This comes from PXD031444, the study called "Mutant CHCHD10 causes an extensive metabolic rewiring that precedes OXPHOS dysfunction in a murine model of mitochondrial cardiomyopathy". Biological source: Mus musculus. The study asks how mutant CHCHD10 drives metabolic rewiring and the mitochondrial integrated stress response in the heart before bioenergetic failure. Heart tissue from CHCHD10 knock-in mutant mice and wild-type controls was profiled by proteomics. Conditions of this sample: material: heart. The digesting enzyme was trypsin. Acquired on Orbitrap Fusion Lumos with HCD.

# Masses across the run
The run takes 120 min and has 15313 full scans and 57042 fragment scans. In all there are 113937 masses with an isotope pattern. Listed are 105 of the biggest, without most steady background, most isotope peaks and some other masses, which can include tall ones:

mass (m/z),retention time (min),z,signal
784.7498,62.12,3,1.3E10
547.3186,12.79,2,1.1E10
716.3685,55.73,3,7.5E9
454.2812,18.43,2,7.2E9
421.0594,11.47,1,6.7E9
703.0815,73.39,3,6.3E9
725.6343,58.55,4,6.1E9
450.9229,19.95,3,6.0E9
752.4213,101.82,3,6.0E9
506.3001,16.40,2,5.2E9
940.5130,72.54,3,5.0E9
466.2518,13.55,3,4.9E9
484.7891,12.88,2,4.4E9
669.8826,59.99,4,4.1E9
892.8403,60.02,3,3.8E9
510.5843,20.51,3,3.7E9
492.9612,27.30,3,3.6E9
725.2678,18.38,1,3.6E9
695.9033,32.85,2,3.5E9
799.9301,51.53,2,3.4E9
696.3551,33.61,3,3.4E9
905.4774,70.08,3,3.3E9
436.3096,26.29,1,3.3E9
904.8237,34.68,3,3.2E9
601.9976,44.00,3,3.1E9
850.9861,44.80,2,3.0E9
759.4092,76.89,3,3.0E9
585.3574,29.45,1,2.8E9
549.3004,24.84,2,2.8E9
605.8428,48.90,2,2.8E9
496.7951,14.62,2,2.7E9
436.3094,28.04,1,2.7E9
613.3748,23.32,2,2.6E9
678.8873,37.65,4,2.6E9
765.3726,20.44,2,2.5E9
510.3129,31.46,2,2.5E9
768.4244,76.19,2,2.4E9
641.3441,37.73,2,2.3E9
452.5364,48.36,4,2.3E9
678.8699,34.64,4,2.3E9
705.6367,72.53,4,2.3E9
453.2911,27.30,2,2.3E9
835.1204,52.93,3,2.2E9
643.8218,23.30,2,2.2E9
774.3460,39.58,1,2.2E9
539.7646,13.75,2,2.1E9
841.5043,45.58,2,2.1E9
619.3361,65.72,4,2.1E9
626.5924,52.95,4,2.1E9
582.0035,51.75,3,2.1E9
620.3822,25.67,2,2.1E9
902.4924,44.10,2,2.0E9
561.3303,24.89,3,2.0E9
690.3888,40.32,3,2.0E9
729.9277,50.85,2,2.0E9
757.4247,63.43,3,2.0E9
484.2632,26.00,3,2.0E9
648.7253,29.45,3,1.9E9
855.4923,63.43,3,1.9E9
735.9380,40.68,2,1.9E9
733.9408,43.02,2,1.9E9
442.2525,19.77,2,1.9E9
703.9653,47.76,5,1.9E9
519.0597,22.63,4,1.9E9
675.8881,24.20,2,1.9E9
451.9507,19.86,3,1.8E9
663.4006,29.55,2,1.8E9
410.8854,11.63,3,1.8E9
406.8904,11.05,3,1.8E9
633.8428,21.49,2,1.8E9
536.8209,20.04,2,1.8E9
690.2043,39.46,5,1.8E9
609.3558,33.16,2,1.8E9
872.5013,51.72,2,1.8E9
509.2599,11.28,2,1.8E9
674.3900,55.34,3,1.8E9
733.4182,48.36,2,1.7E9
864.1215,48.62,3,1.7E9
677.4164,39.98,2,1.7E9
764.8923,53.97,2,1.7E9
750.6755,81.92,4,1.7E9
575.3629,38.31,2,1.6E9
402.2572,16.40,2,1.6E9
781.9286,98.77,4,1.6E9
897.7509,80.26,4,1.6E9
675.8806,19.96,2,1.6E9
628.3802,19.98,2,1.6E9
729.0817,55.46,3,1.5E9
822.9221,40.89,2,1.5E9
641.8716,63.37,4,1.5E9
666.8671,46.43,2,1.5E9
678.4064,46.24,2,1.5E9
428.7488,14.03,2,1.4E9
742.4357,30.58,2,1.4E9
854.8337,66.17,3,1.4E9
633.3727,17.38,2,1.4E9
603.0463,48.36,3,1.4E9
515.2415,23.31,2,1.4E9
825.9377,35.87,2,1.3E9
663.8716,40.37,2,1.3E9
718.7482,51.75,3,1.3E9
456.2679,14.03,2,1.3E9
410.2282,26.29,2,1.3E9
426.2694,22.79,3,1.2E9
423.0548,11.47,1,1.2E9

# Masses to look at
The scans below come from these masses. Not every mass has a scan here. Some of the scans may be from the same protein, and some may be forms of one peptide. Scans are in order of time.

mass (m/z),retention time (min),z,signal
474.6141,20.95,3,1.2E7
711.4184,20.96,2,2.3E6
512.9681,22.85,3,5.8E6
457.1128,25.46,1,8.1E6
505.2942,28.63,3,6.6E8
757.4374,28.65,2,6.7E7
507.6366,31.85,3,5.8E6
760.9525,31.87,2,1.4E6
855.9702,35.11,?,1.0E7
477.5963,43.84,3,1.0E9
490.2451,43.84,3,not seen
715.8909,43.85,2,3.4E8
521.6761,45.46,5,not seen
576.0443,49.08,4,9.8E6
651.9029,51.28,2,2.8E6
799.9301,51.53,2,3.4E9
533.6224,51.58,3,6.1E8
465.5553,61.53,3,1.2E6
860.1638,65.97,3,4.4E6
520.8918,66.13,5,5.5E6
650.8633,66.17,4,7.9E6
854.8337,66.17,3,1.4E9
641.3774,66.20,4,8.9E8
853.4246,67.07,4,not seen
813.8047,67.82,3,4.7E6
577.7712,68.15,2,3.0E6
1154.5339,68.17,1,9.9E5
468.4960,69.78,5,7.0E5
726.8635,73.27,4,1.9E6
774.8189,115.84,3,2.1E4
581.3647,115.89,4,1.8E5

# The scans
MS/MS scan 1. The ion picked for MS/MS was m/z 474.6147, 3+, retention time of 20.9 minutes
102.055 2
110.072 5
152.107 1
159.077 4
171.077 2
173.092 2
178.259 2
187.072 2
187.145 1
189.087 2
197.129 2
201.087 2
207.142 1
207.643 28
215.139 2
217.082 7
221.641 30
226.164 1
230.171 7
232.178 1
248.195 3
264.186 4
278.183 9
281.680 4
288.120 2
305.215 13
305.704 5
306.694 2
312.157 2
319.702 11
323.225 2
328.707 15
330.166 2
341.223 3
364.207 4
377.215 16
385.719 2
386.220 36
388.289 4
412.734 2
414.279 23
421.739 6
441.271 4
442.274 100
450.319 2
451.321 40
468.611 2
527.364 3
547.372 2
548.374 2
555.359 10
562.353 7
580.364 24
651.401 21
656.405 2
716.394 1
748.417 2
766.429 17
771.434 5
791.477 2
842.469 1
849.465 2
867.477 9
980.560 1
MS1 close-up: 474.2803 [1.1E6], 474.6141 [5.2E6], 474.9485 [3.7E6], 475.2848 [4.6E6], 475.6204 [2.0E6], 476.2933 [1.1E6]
Assigned peaks:
451.321 → y1 +K[TMTpro]
226.164 → y1^2+
580.364 → y2 +E
651.401 → y3 +A
766.429 → y4 +D
867.477 → y5 +T
980.560 → y6 +L
442.274 → b1 +[TMTpro]-H
221.641 → b1^2+
555.359 → b2 +L
278.183 → b2^2+
656.405 → b3 +T
328.707 → b3^2+
771.434 → b4 +D
386.220 → b4^2+
842.469 → b5 +A
421.739 → b5^2+
562.353 → y2-H2O
281.680 → y2-H2O^2+
748.417 → y4-H2O
849.465 → y5-H2O
319.702 → b3-H2O^2+
377.215 → b4-H2O^2+
412.734 → b5-H2O^2+
414.279 → a1
527.364 → a2
468.611 → p-H2O^3+
159.077 → internal-DA-CO
173.092 → internal-AE-CO
187.072 → internal-DA
187.145 → internal-LT-CO
189.087 → internal-TD-CO
197.129 → internal-LT-H2O
201.087 → internal-AE
215.139 → internal-LT
217.082 → internal-TD
288.120 → internal-TDA
312.157 → internal-LTD-H2O
330.166 → internal-LTD
102.055 → imm. E
110.072 → imm. H
305.215 → tag ion
Top candidate: [TMTpro]-HLTDAEK[TMTpro]
P(correct): 99%
Other contenders: none
Protein: Beta-globin (Hbb-bs, A8DUK4) (or a close relative)

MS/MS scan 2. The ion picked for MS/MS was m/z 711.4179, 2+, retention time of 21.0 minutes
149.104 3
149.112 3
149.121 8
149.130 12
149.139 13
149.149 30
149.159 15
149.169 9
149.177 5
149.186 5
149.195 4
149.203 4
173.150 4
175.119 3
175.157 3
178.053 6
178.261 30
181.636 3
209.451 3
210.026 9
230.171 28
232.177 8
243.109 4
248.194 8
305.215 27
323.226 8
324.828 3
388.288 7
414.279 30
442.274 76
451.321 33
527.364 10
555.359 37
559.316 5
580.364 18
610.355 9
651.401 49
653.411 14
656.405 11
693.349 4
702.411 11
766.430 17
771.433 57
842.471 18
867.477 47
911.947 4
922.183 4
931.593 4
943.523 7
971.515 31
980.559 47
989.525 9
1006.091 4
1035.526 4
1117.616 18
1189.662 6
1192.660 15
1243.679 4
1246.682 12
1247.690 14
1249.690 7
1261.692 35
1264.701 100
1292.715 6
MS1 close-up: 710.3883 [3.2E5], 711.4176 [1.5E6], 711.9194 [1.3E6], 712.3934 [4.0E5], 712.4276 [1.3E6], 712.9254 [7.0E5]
The same neutral mass as scan 1, in a different charge state and at about the same time. Shared peaks include scan 1's b4, b5, y1, y2, y3, y4, y5 and y6.
Assigned peaks:
451.321 → y1 +K[TMTpro]
580.364 → y2 +E
651.401 → y3 +A
766.430 → y4 +D
867.477 → y5 +T
980.559 → y6 +L
442.274 → b1 +[TMTpro]-H
555.359 → b2 +L
656.405 → b3 +T
771.433 → b4 +D
842.471 → b5 +A
971.515 → b6 +E
414.279 → a1
527.364 → a2
943.523 → a6
702.411 → p-H2O^2+
305.215 → tag ion
Top candidate: [TMTpro]-HLTDAEK[TMTpro]
P(correct): 99%
Other contenders: none
Protein: Beta-globin (Hbb-bs, A8DUK4) (or a close relative)

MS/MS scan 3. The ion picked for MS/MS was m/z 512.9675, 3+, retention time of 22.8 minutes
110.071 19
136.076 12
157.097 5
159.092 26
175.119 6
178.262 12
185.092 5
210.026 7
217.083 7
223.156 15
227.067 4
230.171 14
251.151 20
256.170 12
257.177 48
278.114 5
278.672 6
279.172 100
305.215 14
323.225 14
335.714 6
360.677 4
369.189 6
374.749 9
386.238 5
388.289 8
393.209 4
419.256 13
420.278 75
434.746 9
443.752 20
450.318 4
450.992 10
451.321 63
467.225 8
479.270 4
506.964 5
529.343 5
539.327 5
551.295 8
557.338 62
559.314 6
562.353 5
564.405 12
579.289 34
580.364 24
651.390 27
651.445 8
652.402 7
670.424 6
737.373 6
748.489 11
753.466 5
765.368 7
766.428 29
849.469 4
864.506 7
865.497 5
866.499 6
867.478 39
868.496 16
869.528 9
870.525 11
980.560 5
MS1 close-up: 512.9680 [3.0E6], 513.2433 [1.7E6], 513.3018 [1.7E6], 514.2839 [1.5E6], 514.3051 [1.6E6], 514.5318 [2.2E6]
Assigned peaks: no assignments
Top candidate: none found

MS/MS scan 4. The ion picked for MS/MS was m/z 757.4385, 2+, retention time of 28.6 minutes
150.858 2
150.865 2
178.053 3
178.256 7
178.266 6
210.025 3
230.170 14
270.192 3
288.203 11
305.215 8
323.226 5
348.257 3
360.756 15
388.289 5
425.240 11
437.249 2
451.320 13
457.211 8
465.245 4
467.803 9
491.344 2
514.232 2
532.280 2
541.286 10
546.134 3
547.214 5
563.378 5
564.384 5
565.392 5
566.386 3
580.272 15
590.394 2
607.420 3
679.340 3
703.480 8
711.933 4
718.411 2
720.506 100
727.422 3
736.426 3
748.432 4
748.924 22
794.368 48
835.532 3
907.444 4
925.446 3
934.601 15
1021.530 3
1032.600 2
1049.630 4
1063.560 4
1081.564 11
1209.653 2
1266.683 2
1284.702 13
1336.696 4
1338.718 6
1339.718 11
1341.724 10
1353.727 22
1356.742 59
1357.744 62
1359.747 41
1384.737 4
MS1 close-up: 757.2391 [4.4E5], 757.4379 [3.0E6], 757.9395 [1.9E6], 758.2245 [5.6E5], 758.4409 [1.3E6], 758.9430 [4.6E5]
Assigned peaks:
451.320 → y1 +K[TMTpro]
607.420 → y2 +R
720.506 → y3 +I
835.532 → y4 +D
934.601 → y5 +V
467.803 → y5^2+
1049.630 → y6 +D
465.245 → b1 +[TMTpro]-C[Carbamidomethyl]
580.272 → b2 +D
679.340 → b3 +V
794.368 → b4 +D
907.444 → b5 +I
1063.560 → b6 +R
532.280 → b6^2+
590.394 → y2-NH3
703.480 → y3-NH3
1032.600 → y6-NH3
437.249 → a1
748.432 → p-H2O^2+
748.924 → p-NH3^2+
305.215 → tag ion
Top candidate: [TMTpro]-C[Carbamidomethyl]DVDIRK[TMTpro]
P(correct): 99%
Other contenders: none
Protein: Actin, cytoplasmic 2 (Actg1, P63260) (or a close relative)

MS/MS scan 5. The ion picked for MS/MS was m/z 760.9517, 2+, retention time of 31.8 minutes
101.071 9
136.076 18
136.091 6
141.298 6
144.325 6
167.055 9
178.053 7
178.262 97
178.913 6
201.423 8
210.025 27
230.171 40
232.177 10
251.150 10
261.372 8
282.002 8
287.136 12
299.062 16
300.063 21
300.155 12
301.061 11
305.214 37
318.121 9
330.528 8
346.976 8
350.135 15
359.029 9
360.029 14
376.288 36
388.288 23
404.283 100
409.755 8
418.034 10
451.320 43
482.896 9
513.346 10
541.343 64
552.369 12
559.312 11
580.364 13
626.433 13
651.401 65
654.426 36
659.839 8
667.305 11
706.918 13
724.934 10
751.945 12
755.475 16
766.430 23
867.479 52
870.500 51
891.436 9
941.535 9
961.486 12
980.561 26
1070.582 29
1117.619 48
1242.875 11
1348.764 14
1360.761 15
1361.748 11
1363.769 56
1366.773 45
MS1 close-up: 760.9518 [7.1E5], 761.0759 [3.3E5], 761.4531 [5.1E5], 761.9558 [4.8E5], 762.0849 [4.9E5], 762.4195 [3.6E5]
Against scan 1, this peptide measures about 99.07 Da heavier. Recurring here: scan 1's y1, y2, y3, y4, y5 and y6. Moved by the same mass: that scan's b1 to 541.343 (b2 here), b2 to 654.426 (b3 here), b3 to 755.475 (b4 here), b4 to 870.500 (b5 here), b5 to 941.535 (b6 here).
Assigned peaks:
451.320 → y1 +K[TMTpro]
580.364 → y2 +E
651.401 → y3 +A
766.430 → y4 +D
867.479 → y5 +T
980.561 → y6 +L
1117.619 → y7 +H
559.312 → y7^2+
404.283 → b1 +[TMTpro]-V
541.343 → b2 +H
654.426 → b3 +L
755.475 → b4 +T
870.500 → b5 +D
941.535 → b6 +A
1070.582 → b7 +E
376.288 → a1
513.346 → a2
626.433 → a3
751.945 → p-H2O^2+
251.150 → internal-HL
305.214 → tag ion
Top candidate: [TMTpro]-VHLTDAEK[TMTpro]
P(correct): 99%
Other contenders: none
Protein: Beta-globin (Hbb-bs, A8DUK4) (or a close relative)

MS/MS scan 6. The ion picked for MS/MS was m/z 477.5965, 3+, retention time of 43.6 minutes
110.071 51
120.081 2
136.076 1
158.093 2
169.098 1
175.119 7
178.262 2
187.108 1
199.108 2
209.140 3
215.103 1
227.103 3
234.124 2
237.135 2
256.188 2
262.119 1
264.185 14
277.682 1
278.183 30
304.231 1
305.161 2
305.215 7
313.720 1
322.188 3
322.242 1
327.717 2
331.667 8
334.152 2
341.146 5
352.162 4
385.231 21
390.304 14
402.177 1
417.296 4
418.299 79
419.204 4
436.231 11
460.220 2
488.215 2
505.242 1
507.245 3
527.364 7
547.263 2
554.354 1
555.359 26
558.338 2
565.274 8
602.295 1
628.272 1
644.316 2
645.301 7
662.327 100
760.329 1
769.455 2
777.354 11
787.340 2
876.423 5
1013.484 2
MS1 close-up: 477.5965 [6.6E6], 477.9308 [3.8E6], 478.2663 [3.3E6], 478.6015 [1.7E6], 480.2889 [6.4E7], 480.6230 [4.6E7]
Assigned peaks:
175.119 → y1 +R
322.188 → y2 +F
436.231 → y3 +N
565.274 → y4 +E
662.327 → y5 +P
331.667 → y5^2+
777.354 → y6 +D
876.423 → y7 +V
1013.484 → y8 +H
507.245 → y8^2+
418.299 → b1 +[TMTpro]-L
555.359 → b2 +H
278.183 → b2^2+
327.717 → b3^2+ +V
769.455 → b4 +D
385.231 → b4^2+
158.093 → y1-NH3
305.161 → y2-NH3
419.204 → y3-NH3
547.263 → y4-H2O
644.316 → y5-H2O
645.301 → y5-NH3
760.329 → y6-NH3
390.304 → a1
527.364 → a2
187.108 → internal-VD-CO
199.108 → internal-PE-CO
209.140 → internal-HV-CO
215.103 → internal-VD
227.103 → internal-PE
234.124 → internal-NF-CO
237.135 → internal-HV
262.119 → internal-NF
341.146 → internal-PEN
352.162 → internal-HVD
488.215 → internal-PENF
110.071 → imm. H
120.081 → imm. F
305.215 → tag ion
Top candidate: [TMTpro]-LHVDPENFR
P(correct): 99%
Other contenders: none
Protein: Beta-globin (Hbb-bs, A8DUK4) (or a close relative)

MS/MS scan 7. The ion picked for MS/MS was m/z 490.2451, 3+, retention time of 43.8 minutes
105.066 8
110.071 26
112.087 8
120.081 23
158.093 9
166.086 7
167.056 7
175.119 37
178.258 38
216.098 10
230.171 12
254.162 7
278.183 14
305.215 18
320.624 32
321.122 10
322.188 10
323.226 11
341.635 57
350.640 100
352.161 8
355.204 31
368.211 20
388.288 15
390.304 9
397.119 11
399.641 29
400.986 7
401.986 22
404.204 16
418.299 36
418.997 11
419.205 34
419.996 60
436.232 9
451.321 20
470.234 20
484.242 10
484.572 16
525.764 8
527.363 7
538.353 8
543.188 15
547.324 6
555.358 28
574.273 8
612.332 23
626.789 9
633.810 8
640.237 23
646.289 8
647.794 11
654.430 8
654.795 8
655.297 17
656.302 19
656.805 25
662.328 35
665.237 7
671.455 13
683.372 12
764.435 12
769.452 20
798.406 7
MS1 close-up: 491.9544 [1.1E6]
Against scan 6, the neutral mass is about 37.95 Da heavier. The peaks in common include that scan's b1, b2, b2^2+, b4, y1, y2 and y3. Shifted by that mass, divided by the ion's charge: scan 6's y5^2+ to 350.640.
Assigned peaks:
175.119 → y1 +R
322.188 → y2 +F
436.232 → y3 +N
350.640 → y5^2+ +PE[Cation:Ca]
418.299 → b1 +[TMTpro]-L
555.358 → b2 +H
278.183 → b2^2+
654.430 → b3 +V
769.452 → b4 +D
574.273 → b7^2+ +PE[Cation:Ca]N
158.093 → y1-NH3
419.205 → y3-NH3
341.635 → y5-H2O^2+
399.641 → y6-NH3^2+
390.304 → a1
527.363 → a2
484.242 → p-H2O^3+
484.572 → p-NH3^3+
352.161 → internal-HVD
110.071 → imm. H
112.087 → imm. R-NH3
120.081 → imm. F
305.215 → tag ion
Top candidate: [TMTpro]-LHVDPENFR and a calcium ion in place of two protons (+37.947 Da), position not fixed by the fragments
P(correct): 90%
Other contenders: none
Protein: Beta-globin (Hbb-bs, A8DUK4) (or a close relative)

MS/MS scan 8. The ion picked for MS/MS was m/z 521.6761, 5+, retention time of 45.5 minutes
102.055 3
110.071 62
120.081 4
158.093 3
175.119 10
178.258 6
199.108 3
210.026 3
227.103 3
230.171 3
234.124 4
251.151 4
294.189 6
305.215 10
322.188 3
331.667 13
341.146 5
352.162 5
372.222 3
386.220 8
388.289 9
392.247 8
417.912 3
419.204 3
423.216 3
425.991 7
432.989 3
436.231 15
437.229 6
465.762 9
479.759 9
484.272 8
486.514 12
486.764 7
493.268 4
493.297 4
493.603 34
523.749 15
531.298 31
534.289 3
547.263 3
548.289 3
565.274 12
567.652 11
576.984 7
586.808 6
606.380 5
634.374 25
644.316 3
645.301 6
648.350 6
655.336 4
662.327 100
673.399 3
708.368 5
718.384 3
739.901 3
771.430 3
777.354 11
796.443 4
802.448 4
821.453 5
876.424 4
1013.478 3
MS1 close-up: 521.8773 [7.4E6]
Relative to scan 6, the neutral mass is about 1173.58 Da heavier. The peaks in common include scan 6's y2, y3, y4, y5, y5^2+, y6, y7 and y8.
Assigned peaks:
175.119 → y1 +R
322.188 → y2 +F
436.231 → y3 +N
565.274 → y4 +E
662.327 → y5 +P
331.667 → y5^2+
777.354 → y6 +D
876.424 → y7 +V
1013.478 → y8 +H
392.247 → b1 +[TMTpro]-S
634.374 → b3 +EL
771.430 → b4 +H
386.220 → b4^2+
523.749 → b6^2+ +C[Carbamidomethyl]D
739.901 → b7^2+ +K[TMTpro]
493.603 → b7^3+
796.443 → b8^2+ +L
531.298 → b8^3+
576.984 → b9^3+ +H
648.350 → b11^3+ +VD
158.093 → y1-NH3
419.204 → y3-NH3
547.263 → y4-H2O
644.316 → y5-H2O
645.301 → y5-NH3
493.297 → a2
606.380 → a3
199.108 → internal-PE-CO
227.103 → internal-PE
251.151 → internal-LH
341.146 → internal-PEN
352.162 → internal-HVD
708.368 → internal-C[Carbamidomethyl]DK[TMTpro]
821.453 → internal-C[Carbamidomethyl]DK[TMTpro]L
102.055 → imm. E
110.071 → imm. H
120.081 → imm. F
305.215 → tag ion
Top candidate: [TMTpro]-SELHC[Carbamidomethyl]DK[TMTpro]LHVDPENFR
P(correct): 99%
Other contenders: none
Protein: Beta-globin (Hbb-bs, A8DUK4) (or a close relative)

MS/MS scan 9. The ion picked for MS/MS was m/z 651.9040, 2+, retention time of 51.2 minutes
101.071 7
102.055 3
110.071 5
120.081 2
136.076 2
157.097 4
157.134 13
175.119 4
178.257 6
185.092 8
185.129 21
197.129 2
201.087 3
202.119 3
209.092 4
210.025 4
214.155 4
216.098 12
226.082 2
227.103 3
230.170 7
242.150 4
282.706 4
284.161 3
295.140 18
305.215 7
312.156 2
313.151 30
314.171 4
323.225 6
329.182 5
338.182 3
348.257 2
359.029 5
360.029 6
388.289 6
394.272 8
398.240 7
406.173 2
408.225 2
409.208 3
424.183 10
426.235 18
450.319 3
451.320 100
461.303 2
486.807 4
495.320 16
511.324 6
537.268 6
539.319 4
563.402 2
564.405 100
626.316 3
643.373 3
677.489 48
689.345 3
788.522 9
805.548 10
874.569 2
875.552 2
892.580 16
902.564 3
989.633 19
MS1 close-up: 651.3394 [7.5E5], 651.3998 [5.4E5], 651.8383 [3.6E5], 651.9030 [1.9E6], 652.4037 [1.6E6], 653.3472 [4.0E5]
Assigned peaks:
451.320 → y1 +K[TMTpro]
564.405 → y2 +L
677.489 → y3 +L
805.548 → y4 +Q
892.580 → y5 +S
989.633 → y6 +P
495.320 → y6^2+
185.129 → b2 +LA
314.171 → b3 +E
626.316 → b6 +PSQ
788.522 → y4-NH3
874.569 → y5-H2O
875.552 → y5-NH3
486.807 → y6-NH3^2+
157.134 → a2
157.097 → internal-PS-CO
185.092 → internal-PS
201.087 → internal-AE
209.092 → internal-EP-H2O
214.155 → internal-QL-CO
216.098 → internal-SQ
227.103 → internal-EP
242.150 → internal-QL
295.140 → internal-PSQ-H2O
313.151 → internal-PSQ
329.182 → internal-SQL
426.235 → internal-PSQL
539.319 → internal-PSQLL
101.071 → imm. Q
102.055 → imm. E
305.215 → tag ion
Top candidate: LAEPSQLLK[TMTpro]
P(correct): 99%
Other contenders: none
Protein: Junction plakoglobin (Jup, Q02257)

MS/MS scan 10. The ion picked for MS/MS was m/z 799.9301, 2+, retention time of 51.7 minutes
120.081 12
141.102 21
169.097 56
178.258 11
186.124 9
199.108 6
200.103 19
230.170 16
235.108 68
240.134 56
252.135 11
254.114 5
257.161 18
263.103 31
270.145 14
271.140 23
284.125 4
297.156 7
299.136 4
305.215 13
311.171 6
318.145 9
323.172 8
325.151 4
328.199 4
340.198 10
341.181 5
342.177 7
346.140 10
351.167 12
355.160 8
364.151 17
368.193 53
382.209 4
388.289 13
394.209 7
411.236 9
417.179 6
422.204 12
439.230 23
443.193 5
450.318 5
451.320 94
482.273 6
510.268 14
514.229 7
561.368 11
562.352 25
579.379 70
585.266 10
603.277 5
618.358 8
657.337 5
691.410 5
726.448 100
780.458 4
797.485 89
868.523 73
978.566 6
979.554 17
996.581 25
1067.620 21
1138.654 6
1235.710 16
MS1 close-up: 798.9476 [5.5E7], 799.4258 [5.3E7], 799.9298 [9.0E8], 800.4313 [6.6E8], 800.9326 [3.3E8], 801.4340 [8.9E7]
Assigned peaks:
451.320 → y1 +K[TMTpro]
579.379 → y2 +Q
726.448 → y3 +F
797.485 → y4 +A
868.523 → y5 +A
996.581 → y6 +Q
1067.620 → y7 +A
1138.654 → y8 +A
1235.710 → y9 +P
618.358 → y9^2+
263.103 → b2 +DF
364.151 → b3 +T
603.277 → b6 +PAA
561.368 → y2-H2O
562.352 → y2-NH3
780.458 → y4-NH3
979.554 → y6-NH3
346.140 → b3-H2O
443.193 → b4-H2O
514.229 → b5-H2O
585.266 → b6-H2O
235.108 → a2
141.102 → internal-PA-CO
169.097 → internal-PA
199.108 → internal-TP
200.103 → internal-AQ
240.134 → internal-PAA
252.135 → internal-TPA-H2O
270.145 → internal-TPA
271.140 → internal-AAQ
341.181 → internal-TPAA
342.177 → internal-AAQA
368.193 → internal-PAAQ
439.230 → internal-PAAQA
510.268 → internal-PAAQAA
120.081 → imm. F
305.215 → tag ion
Top candidate: DFTPAAQAAFQK[TMTpro]
P(correct): 99%
Other contenders: none
Protein: Beta-globin (Hbb-bs, A8DUK4) (or a close relative)

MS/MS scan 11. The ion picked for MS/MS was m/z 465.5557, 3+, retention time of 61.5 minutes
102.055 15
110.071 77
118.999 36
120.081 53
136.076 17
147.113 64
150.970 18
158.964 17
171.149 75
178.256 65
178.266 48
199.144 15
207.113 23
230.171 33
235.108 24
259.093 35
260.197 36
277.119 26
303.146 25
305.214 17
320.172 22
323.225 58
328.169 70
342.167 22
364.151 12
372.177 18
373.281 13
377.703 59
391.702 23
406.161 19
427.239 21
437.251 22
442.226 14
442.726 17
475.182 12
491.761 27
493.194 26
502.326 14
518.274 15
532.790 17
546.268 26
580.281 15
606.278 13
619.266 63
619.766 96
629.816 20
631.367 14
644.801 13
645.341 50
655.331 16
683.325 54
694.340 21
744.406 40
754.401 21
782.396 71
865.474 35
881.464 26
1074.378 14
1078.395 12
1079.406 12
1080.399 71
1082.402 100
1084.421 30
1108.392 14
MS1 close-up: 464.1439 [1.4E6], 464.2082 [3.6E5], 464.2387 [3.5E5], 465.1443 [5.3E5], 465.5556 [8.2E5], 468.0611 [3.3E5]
Assigned peaks: no assignments
Top candidate: not identified

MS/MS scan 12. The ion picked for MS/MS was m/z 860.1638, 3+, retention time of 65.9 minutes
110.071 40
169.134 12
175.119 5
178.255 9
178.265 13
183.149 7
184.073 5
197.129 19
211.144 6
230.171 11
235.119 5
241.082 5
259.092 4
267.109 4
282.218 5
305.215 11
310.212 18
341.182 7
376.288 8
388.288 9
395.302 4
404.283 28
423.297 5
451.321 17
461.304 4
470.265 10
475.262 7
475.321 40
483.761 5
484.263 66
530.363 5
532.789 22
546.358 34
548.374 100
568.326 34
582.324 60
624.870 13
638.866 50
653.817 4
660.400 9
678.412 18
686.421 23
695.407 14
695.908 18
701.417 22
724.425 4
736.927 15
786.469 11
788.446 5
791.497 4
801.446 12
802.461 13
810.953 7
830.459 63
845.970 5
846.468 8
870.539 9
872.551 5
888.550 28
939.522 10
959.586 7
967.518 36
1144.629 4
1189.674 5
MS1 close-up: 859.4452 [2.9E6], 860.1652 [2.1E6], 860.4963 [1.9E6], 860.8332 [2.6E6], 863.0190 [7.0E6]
Assigned peaks: no assignments
Top candidate: unknown

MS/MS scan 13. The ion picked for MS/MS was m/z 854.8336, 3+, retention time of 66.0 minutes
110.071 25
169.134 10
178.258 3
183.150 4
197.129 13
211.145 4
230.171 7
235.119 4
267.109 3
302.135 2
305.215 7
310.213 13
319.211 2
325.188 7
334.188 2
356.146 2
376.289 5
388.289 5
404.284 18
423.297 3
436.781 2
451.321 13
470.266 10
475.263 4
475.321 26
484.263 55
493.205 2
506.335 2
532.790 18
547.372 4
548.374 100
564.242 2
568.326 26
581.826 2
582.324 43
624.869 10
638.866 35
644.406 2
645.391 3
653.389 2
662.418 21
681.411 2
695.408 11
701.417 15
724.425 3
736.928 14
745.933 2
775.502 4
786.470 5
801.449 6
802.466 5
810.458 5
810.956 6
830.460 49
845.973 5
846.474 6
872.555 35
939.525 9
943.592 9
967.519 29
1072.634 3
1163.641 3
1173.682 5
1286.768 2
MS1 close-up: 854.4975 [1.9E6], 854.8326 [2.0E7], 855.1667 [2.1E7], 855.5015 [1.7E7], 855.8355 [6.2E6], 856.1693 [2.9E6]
Assigned peaks:
451.321 → y1 +K[TMTpro]
548.374 → y2 +P
662.418 → y3 +N
775.502 → y4 +L
872.555 → y5 +P
436.781 → y5^2+
943.592 → y6 +A
1072.634 → y7 +E
1173.682 → y8 +T
1286.768 → y9 +L
404.284 → b1 +[TMTpro]-V
475.321 → b2 +A
701.417 → b4 +PE
830.460 → b5 +E
967.519 → b6 +H
484.263 → b6^2+
532.790 → b7^2+ +P
1163.641 → b8 +V
582.324 → b8^2+
638.866 → b9^2+ +L
695.408 → b10^2+ +L
745.933 → b11^2+ +T
810.458 → b12^2+ +E
845.973 → b13^2+ +A
644.406 → y3-H2O
645.391 → y3-NH3
475.263 → b6-H2O^2+
736.928 → b11-H2O^2+
801.449 → b12-H2O^2+
376.289 → a1
802.466 → a5
939.525 → a6
169.134 → internal-PV-CO
183.150 → internal-PL-CO
197.129 → internal-PV
211.145 → internal-PL
235.119 → internal-HP
267.109 → internal-EH
302.135 → internal-TEA
310.213 → internal-PVL
325.188 → internal-PLN
334.188 → internal-HPV
356.146 → internal-PEE
423.297 → internal-PVLL
493.205 → internal-PEEH
653.389 → internal-PVLLTE
110.071 → imm. H
305.215 → tag ion
810.956 → b12^2+ isotope
846.474 → b13^2+ isotope
Top candidate: [TMTpro]-VAPEEHPVLLTEAPLNPK[TMTpro]
P(correct): 99%
Other contenders: none
Protein: Actin, cytoplasmic 2 (Actg1, P63260) (or a close relative)

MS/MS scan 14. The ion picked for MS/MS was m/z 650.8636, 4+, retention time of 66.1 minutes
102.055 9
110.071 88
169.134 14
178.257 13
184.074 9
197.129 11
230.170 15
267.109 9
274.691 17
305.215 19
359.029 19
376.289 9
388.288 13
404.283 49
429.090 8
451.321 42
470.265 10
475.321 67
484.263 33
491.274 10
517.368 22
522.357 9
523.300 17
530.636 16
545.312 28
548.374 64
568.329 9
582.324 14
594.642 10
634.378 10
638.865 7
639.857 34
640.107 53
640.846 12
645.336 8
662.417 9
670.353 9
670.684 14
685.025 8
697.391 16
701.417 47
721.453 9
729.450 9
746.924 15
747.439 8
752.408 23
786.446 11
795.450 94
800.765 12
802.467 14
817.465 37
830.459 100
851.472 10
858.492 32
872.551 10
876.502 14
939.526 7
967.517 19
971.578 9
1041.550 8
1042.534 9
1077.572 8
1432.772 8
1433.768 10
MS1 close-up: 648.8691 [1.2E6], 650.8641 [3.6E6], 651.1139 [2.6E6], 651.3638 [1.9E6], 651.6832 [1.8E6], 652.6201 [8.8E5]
Relative to scan 13, the neutral mass is about 37.95 Da heavier. Shared peaks include scan 13's b6, b6^2+, b8^2+, b9^2+, y1, y2, y3 and y5.
Assigned peaks:
451.321 → y1 +K[TMTpro]
548.374 → y2 +P
274.691 → y2^2+
662.417 → y3 +N
872.551 → y5 +PL
817.465 → y12^2+
404.283 → b1 +[TMTpro]-V
475.321 → b2 +A
701.417 → b4 +PE
830.459 → b5 +E
967.517 → b6 +H
484.263 → b6^2+
582.324 → b8^2+ +PV
638.865 → b9^2+ +L
376.289 → a1
802.467 → a5
939.526 → a6
169.134 → internal-PV-CO
197.129 → internal-PV
267.109 → internal-EH
102.055 → imm. E
110.071 → imm. H
305.215 → tag ion
Top candidate: [TMTpro]-VAPEEHPVLLTEAPLNPK[TMTpro] and a calcium ion in place of two protons (+37.947 Da), position not fixed by the fragments
P(correct): 90%
Other contenders: none
Protein: Actin, cytoplasmic 2 (Actg1, P63260) (or a close relative)

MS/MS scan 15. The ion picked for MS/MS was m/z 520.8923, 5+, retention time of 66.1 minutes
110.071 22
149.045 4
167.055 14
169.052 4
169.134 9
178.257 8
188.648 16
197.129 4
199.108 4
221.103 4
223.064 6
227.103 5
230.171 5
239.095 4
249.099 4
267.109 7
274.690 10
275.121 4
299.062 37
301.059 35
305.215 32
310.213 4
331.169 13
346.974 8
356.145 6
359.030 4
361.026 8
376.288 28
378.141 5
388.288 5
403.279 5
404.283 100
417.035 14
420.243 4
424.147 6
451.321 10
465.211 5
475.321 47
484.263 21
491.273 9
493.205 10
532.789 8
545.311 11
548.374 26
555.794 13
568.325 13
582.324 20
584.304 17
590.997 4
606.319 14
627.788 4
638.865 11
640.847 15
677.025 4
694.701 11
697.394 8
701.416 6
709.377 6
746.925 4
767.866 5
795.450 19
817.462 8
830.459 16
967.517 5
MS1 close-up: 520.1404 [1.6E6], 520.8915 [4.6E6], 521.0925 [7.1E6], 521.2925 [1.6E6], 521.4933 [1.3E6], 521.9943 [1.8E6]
Same neutral mass as scan 14, in a different charge state and at about the same time. Shared peaks include that scan's b6, b6^2+, b8^2+, b9^2+, y1, y2, y2^2+ and y12^2+.
Assigned peaks:
451.321 → y1 +K[TMTpro]
548.374 → y2 +P
274.690 → y2^2+
555.794 → y7^2+
606.319 → y8^2+ +T
817.462 → y12^2+
590.997 → y13^3+ +H
677.025 → y15^3+ +EE
709.377 → y16^3+ +P
404.283 → b1 +[TMTpro]-V
475.321 → b2 +A
701.416 → b4 +PE
830.459 → b5 +E
967.517 → b6 +H
484.263 → b6^2+
532.789 → b7^2+ +P
582.324 → b8^2+ +V
638.865 → b9^2+ +L
376.288 → a1
169.134 → internal-PV-CO
197.129 → internal-PV
199.108 → internal-PE-CO
227.103 → internal-PE
249.099 → internal-EH-H2O
267.109 → internal-EH
310.213 → internal-PVL
356.145 → internal-PEE
493.205 → internal-PEEH
110.071 → imm. H
305.215 → tag ion
Top candidate: [TMTpro]-VAPEEHPVLLTEAPLNPK[TMTpro] and a calcium ion in place of two protons (+37.947 Da), position not fixed by the fragments
P(correct): 90%
Other contenders: none
Protein: Actin, cytoplasmic 2 (Actg1, P63260) (or a close relative)

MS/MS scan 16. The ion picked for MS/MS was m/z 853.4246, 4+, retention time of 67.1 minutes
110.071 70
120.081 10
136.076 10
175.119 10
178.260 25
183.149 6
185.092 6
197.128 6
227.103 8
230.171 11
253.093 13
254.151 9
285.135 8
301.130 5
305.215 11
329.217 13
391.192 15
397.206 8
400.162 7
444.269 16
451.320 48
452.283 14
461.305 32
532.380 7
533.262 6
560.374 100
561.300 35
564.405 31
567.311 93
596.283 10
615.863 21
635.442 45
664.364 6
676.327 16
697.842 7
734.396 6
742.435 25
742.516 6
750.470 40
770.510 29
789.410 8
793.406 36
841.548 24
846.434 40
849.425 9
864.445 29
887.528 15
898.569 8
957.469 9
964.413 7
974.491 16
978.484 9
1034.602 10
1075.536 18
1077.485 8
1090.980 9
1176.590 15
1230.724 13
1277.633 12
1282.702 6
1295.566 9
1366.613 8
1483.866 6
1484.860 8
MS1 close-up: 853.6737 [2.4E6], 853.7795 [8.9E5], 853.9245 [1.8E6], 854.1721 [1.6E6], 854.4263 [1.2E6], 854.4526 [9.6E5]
Assigned peaks:
451.320 → y1 +K[TMTpro]
564.405 → y2 +L
635.442 → y3 +A
750.470 → y4 +D
887.528 → y5 +H
444.269 → y5^2+
1034.602 → y6 +F
1230.724 → y8 +PV
615.863 → y8^2+
1483.866 → y11 +PGV
742.435 → y11^2+
452.283 → b1 +[TMTpro]-F
567.311 → b2 +D
664.364 → b3 +P
793.406 → b4 +E
864.445 → b5 +A
978.484 → b6 +N
1295.566 → b9 +SDD
1366.613 → b10 +A
964.413 → b14^2+
1090.980 → b17^2+ +PGV
846.434 → b5-H2O
197.128 → internal-VP
227.103 → internal-PE
253.093 → internal-HD
254.151 → internal-PGV
285.135 → internal-FH
301.130 → internal-YH
400.162 → internal-FHD
596.283 → internal-PVFHD
110.071 → imm. H
120.081 → imm. F
136.076 → imm. Y
305.215 → tag ion
1484.860 → y11 isotope
Top candidate: [TMTpro]-FDPEANSDDAC[Carbamidomethyl]TYHPGVPVFHDALK[TMTpro]
P(correct): 99%
Other contenders: none
Protein: Cysteine and histidine-rich domain-containing protein 1 (Chordc1, Q9D1P4)

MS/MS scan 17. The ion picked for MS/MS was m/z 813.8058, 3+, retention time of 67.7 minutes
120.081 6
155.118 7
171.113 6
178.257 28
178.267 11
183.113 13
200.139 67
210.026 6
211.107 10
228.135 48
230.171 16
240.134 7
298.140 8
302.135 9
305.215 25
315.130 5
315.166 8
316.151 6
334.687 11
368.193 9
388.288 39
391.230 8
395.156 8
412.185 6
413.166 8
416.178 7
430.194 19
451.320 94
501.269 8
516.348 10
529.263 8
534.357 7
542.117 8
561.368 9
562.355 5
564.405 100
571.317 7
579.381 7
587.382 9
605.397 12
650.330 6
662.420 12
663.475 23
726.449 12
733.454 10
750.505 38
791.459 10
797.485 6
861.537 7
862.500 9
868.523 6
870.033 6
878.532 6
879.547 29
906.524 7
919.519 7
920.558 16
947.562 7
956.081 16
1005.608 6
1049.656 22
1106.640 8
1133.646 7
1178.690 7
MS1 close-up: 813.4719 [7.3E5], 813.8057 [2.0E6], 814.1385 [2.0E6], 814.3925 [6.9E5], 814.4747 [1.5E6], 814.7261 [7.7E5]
Assigned peaks:
451.320 → y1 +K[TMTpro]
564.405 → y2 +L
663.475 → y3 +V
750.505 → y4 +S
879.547 → y5 +E
1049.656 → y7 +GL
1178.690 → y8 +E
870.033 → y10^2+ +K[TMTpro]Q
920.558 → y11^2+ +T
956.081 → y12^2+ +A
1005.608 → y13^2+ +V
1106.640 → y15^2+ +SD
228.135 → b2 +NL
315.166 → b3 +S
430.194 → b4 +D
529.263 → b5 +V
1133.646 → b8 +ATK[TMTpro]
861.537 → y5-H2O
947.562 → y12-NH3^2+
211.107 → b2-NH3
298.140 → b3-NH3
412.185 → b4-H2O
413.166 → b4-NH3
200.139 → a2
501.269 → a5
171.113 → internal-VA
302.135 → internal-SDV
315.130 → internal-QEG
316.151 → internal-LSD
516.348 → internal-TK[TMTpro]-H2O
534.357 → internal-TK[TMTpro]
561.368 → internal-K[TMTpro]Q
587.382 → internal-ATK[TMTpro]-H2O
605.397 → internal-ATK[TMTpro]
662.420 → internal-TK[TMTpro]Q
733.454 → internal-ATK[TMTpro]Q
791.459 → internal-TK[TMTpro]QE
305.215 → tag ion
Top candidate: NLSDVATK[TMTpro]QEGLESVLK[TMTpro]
P(correct): 99%
Other contenders: none
Protein: Junction plakoglobin (Jup, Q02257)

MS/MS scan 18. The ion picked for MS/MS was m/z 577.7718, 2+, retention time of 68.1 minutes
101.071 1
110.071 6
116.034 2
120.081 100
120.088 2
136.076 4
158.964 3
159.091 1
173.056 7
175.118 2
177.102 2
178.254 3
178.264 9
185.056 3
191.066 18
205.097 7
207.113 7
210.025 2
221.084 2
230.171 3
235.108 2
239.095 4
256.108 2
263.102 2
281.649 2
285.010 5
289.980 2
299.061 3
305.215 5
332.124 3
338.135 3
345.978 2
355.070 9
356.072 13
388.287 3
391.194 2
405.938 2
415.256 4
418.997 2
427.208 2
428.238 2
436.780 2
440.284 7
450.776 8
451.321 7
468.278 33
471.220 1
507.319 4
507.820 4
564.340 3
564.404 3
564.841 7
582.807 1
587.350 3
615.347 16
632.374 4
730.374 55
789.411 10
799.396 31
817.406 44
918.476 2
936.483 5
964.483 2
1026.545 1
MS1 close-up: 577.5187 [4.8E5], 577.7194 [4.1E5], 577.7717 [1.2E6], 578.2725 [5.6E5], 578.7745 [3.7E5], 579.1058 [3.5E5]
Assigned peaks:
191.066 → y2 +GD
338.135 → y3 +F
468.278 → b1 +[TMTpro]-Y
615.347 → b2 +F
730.374 → b3 +D
817.406 → b4 +S
964.483 → b5 +F
116.034 → y1-H2O
173.056 → y2-H2O
799.396 → b4-H2O
440.284 → a1
587.350 → a2
789.411 → a4
936.483 → a5
177.102 → internal-FG-CO
205.097 → internal-FG
207.113 → internal-SF-CO
235.108 → internal-SF
263.102 → internal-FD
120.081 → imm. F
136.076 → imm. Y
305.215 → tag ion
Top candidate: [TMTpro]-YFDSFGD
P(correct): 90%
Other contenders: none
Protein: Beta-globin (Hbb-bs, A8DUK4) (or a close relative)

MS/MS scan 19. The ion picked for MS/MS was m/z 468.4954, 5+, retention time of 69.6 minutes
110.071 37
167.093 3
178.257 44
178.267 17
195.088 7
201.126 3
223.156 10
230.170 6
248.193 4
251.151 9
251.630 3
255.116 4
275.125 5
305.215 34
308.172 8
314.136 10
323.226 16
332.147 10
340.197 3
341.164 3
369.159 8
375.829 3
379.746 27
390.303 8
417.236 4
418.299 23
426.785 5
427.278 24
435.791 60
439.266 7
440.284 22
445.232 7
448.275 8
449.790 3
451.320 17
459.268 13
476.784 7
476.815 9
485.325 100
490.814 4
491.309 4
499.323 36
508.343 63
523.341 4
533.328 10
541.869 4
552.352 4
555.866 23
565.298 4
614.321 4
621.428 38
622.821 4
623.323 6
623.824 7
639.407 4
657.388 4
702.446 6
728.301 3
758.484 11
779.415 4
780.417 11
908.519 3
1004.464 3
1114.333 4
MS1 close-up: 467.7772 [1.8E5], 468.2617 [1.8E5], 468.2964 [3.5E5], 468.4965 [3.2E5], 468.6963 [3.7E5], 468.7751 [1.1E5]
Assigned peaks:
451.320 → y1 +K[TMTpro]
508.343 → y2 +G
621.428 → y3 +L
758.484 → y4 +H
379.746 → y4^2+
448.275 → y5^2+ +H
476.784 → y6^2+ +G
533.328 → y7^2+ +L
639.407 → y9^2+ +IV
418.299 → b1 +[TMTpro]-L
702.446 → b4 +LGN
390.303 → a1
308.172 → internal-LGH
332.147 → internal-GHH
445.232 → internal-LGHH
110.071 → imm. H
305.215 → tag ion
Top candidate: [TMTpro]-LLGNM[Oxidation]IVIVLGHHLGK[TMTpro]
P(correct): 90%
Other contenders: none
Protein: Beta-globin (Hbb-bs, A8DUK4)

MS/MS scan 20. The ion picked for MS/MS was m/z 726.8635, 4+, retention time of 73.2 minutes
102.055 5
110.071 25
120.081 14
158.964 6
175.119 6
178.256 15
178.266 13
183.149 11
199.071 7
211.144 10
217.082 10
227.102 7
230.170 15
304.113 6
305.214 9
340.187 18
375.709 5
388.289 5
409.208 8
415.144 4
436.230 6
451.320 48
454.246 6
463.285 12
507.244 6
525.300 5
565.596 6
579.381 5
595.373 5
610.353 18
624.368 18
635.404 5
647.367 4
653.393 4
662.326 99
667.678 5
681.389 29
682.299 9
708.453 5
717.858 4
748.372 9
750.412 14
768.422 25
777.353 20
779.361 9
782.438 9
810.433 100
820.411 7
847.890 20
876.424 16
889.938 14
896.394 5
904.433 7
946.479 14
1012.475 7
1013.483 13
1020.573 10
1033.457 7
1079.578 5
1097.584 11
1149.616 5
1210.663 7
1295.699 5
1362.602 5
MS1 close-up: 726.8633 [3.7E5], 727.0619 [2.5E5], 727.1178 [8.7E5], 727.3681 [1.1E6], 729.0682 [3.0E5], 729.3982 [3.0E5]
Against scan 6, the neutral mass is about 1473.66 Da heavier. Recurring here: that scan's y1, y3, y5, y6, y7, y8 and y8^2+.
Assigned peaks:
175.119 → y1 +R
436.230 → y3 +NF
662.326 → y5 +PE
777.353 → y6 +D
876.424 → y7 +V
1013.483 → y8 +H
507.244 → y8^2+
779.361 → y12^2+
847.890 → y13^2+ +H
565.596 → y13^3+
904.433 → y14^2+ +L
1012.475 → y16^2+ +SE
463.285 → b2 +[TMTpro]-GT
610.353 → b3 +F
681.389 → b4 +A
768.422 → b5 +S
1097.584 → b8 +LSE
1210.663 → b9 +L
889.938 → b13^2+
946.479 → b14^2+ +L
748.372 → b17^3+ +HVD
750.412 → b5-H2O
1079.578 → b8-H2O
653.393 → a4
199.071 → internal-SE-H2O
217.082 → internal-SE
227.102 → internal-PE
102.055 → imm. E
110.071 → imm. H
120.081 → imm. F
305.214 → tag ion
Top candidate: [TMTpro]-GTFASLSELHC[Carbamidomethyl]DRLHVDPENFR
P(correct): 99%
Other contenders: none
Protein: a variant or close relative of Beta-globin (Hbb-bs, A8DUK4)

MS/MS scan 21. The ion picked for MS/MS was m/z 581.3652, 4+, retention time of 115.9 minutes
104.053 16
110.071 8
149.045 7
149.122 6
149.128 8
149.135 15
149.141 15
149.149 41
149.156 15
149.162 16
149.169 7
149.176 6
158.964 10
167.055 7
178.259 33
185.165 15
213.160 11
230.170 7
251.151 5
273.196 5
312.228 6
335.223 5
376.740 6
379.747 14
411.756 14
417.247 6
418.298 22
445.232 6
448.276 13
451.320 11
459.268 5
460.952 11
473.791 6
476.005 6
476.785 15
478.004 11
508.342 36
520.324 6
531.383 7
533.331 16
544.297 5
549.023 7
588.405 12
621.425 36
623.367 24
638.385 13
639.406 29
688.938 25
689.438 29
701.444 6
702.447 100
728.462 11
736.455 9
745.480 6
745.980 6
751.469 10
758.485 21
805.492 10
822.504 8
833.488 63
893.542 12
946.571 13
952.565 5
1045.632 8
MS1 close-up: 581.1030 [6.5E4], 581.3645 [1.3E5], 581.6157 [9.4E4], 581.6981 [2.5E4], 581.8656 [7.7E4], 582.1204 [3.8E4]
Compared with scan 19, the neutral mass is about 16.01 Da lighter. Shared peaks include that scan's y2, y3, y4, y4^2+, y5^2+, y6^2+, y7^2+ and y9^2+.
Assigned peaks:
451.320 → y1 +K[TMTpro]
508.342 → y2 +G
621.425 → y3 +L
758.485 → y4 +H
379.747 → y4^2+
448.276 → y5^2+ +H
952.565 → y6 +G
476.785 → y6^2+
533.331 → y7^2+ +L
639.406 → y9^2+ +IV
688.938 → y10^2+ +V
745.480 → y11^2+ +I
418.298 → b1 +[TMTpro]-L
531.383 → b2 +L
588.405 → b3 +G
702.447 → b4 +N
833.488 → b5 +M
946.571 → b6 +I
1045.632 → b7 +V
805.492 → a5
185.165 → internal-IV-CO
213.160 → internal-IV
251.151 → internal-HL
312.228 → internal-VIV
445.232 → internal-LGHH
104.053 → imm. M
110.071 → imm. H
689.438 → y10^2+ isotope
745.980 → y11^2+ isotope
Top candidate: [TMTpro]-LLGNMIVIVLGHHLGK[TMTpro]
P(correct): 99%
Other contenders: none
Protein: Beta-globin (Hbb-bs, A8DUK4)

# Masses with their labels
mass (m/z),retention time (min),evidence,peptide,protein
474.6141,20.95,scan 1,[TMTpro]-HLTDAEK[TMTpro],Hbb-bs (or a close relative)
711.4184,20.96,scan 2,[TMTpro]-HLTDAEK[TMTpro],Hbb-bs (or a close relative)
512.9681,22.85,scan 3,not assigned,-
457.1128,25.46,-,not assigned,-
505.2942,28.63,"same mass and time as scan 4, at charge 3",[TMTpro]-C[Carbamidomethyl]DVDIRK[TMTpro],Actg1 (or a close relative)
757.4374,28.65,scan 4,[TMTpro]-C[Carbamidomethyl]DVDIRK[TMTpro],Actg1 (or a close relative)
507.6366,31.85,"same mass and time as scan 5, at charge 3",[TMTpro]-VHLTDAEK[TMTpro],Hbb-bs (or a close relative)
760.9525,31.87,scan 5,[TMTpro]-VHLTDAEK[TMTpro],Hbb-bs (or a close relative)
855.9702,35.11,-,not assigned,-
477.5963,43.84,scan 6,[TMTpro]-LHVDPENFR,Hbb-bs (or a close relative)
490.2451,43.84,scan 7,[TMTpro]-LHVDPENFR with a calcium ion in place of two protons (+37.947 Da) (unlocalised),Hbb-bs (or a close relative)
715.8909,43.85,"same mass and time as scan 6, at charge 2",[TMTpro]-LHVDPENFR,Hbb-bs (or a close relative)
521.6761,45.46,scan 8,[TMTpro]-SELHC[Carbamidomethyl]DK[TMTpro]LHVDPENFR,Hbb-bs (or a close relative)
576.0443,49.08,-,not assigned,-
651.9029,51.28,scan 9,LAEPSQLLK[TMTpro],Jup
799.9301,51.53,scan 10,DFTPAAQAAFQK[TMTpro],Hbb-bs (or a close relative)
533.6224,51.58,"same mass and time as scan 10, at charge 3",DFTPAAQAAFQK[TMTpro],Hbb-bs (or a close relative)
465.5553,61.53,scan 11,not assigned,-
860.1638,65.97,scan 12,not assigned,-
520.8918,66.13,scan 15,[TMTpro]-VAPEEHPVLLTEAPLNPK[TMTpro] with a calcium ion in place of two protons (+37.947 Da); the site is not settled,Actg1 (or a close relative)
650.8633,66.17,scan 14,"[TMTpro]-VAPEEHPVLLTEAPLNPK[TMTpro] and a calcium ion in place of two protons (+37.947 Da), position not fixed by the fragments",Actg1 (or a close relative)
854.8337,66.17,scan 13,[TMTpro]-VAPEEHPVLLTEAPLNPK[TMTpro],Actg1 (or a close relative)
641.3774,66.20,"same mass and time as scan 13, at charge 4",[TMTpro]-VAPEEHPVLLTEAPLNPK[TMTpro],Actg1 (or a close relative)
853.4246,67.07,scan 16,[TMTpro]-FDPEANSDDAC[Carbamidomethyl]TYHPGVPVFHDALK[TMTpro],Chordc1
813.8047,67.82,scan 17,NLSDVATK[TMTpro]QEGLESVLK[TMTpro],Jup
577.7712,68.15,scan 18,[TMTpro]-YFDSFGD,Hbb-bs (or a close relative)
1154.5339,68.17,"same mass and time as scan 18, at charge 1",[TMTpro]-YFDSFGD,Hbb-bs (or a close relative)
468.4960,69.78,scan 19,[TMTpro]-LLGNM[Oxidation]IVIVLGHHLGK[TMTpro],Hbb-bs
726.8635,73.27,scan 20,[TMTpro]-GTFASLSELHC[Carbamidomethyl]DRLHVDPENFR,a variant or close relative of Hbb-bs
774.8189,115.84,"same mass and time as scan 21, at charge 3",[TMTpro]-LLGNMIVIVLGHHLGK[TMTpro],Hbb-bs
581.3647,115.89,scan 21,[TMTpro]-LLGNMIVIVLGHHLGK[TMTpro],Hbb-bs

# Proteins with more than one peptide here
- Scans 1, 2, 5, 6, 7, 8, 10, 18, 19, 20 and 21: 8 peptides of Beta-globin (Hbb-bs, A8DUK4) or of its close relatives.
- Scans 4, 13, 14 and 15: 2 peptides of Actin, cytoplasmic 2 (Actg1, P63260). These scans cover residues 96-113 and 285-291 of its 375 residues. Each could also come from a close relative.
- Scans 9 and 17: 2 peptides of Junction plakoglobin (Jup, Q02257). These scans cover residues 116-124 and 378-394 of its 745 residues.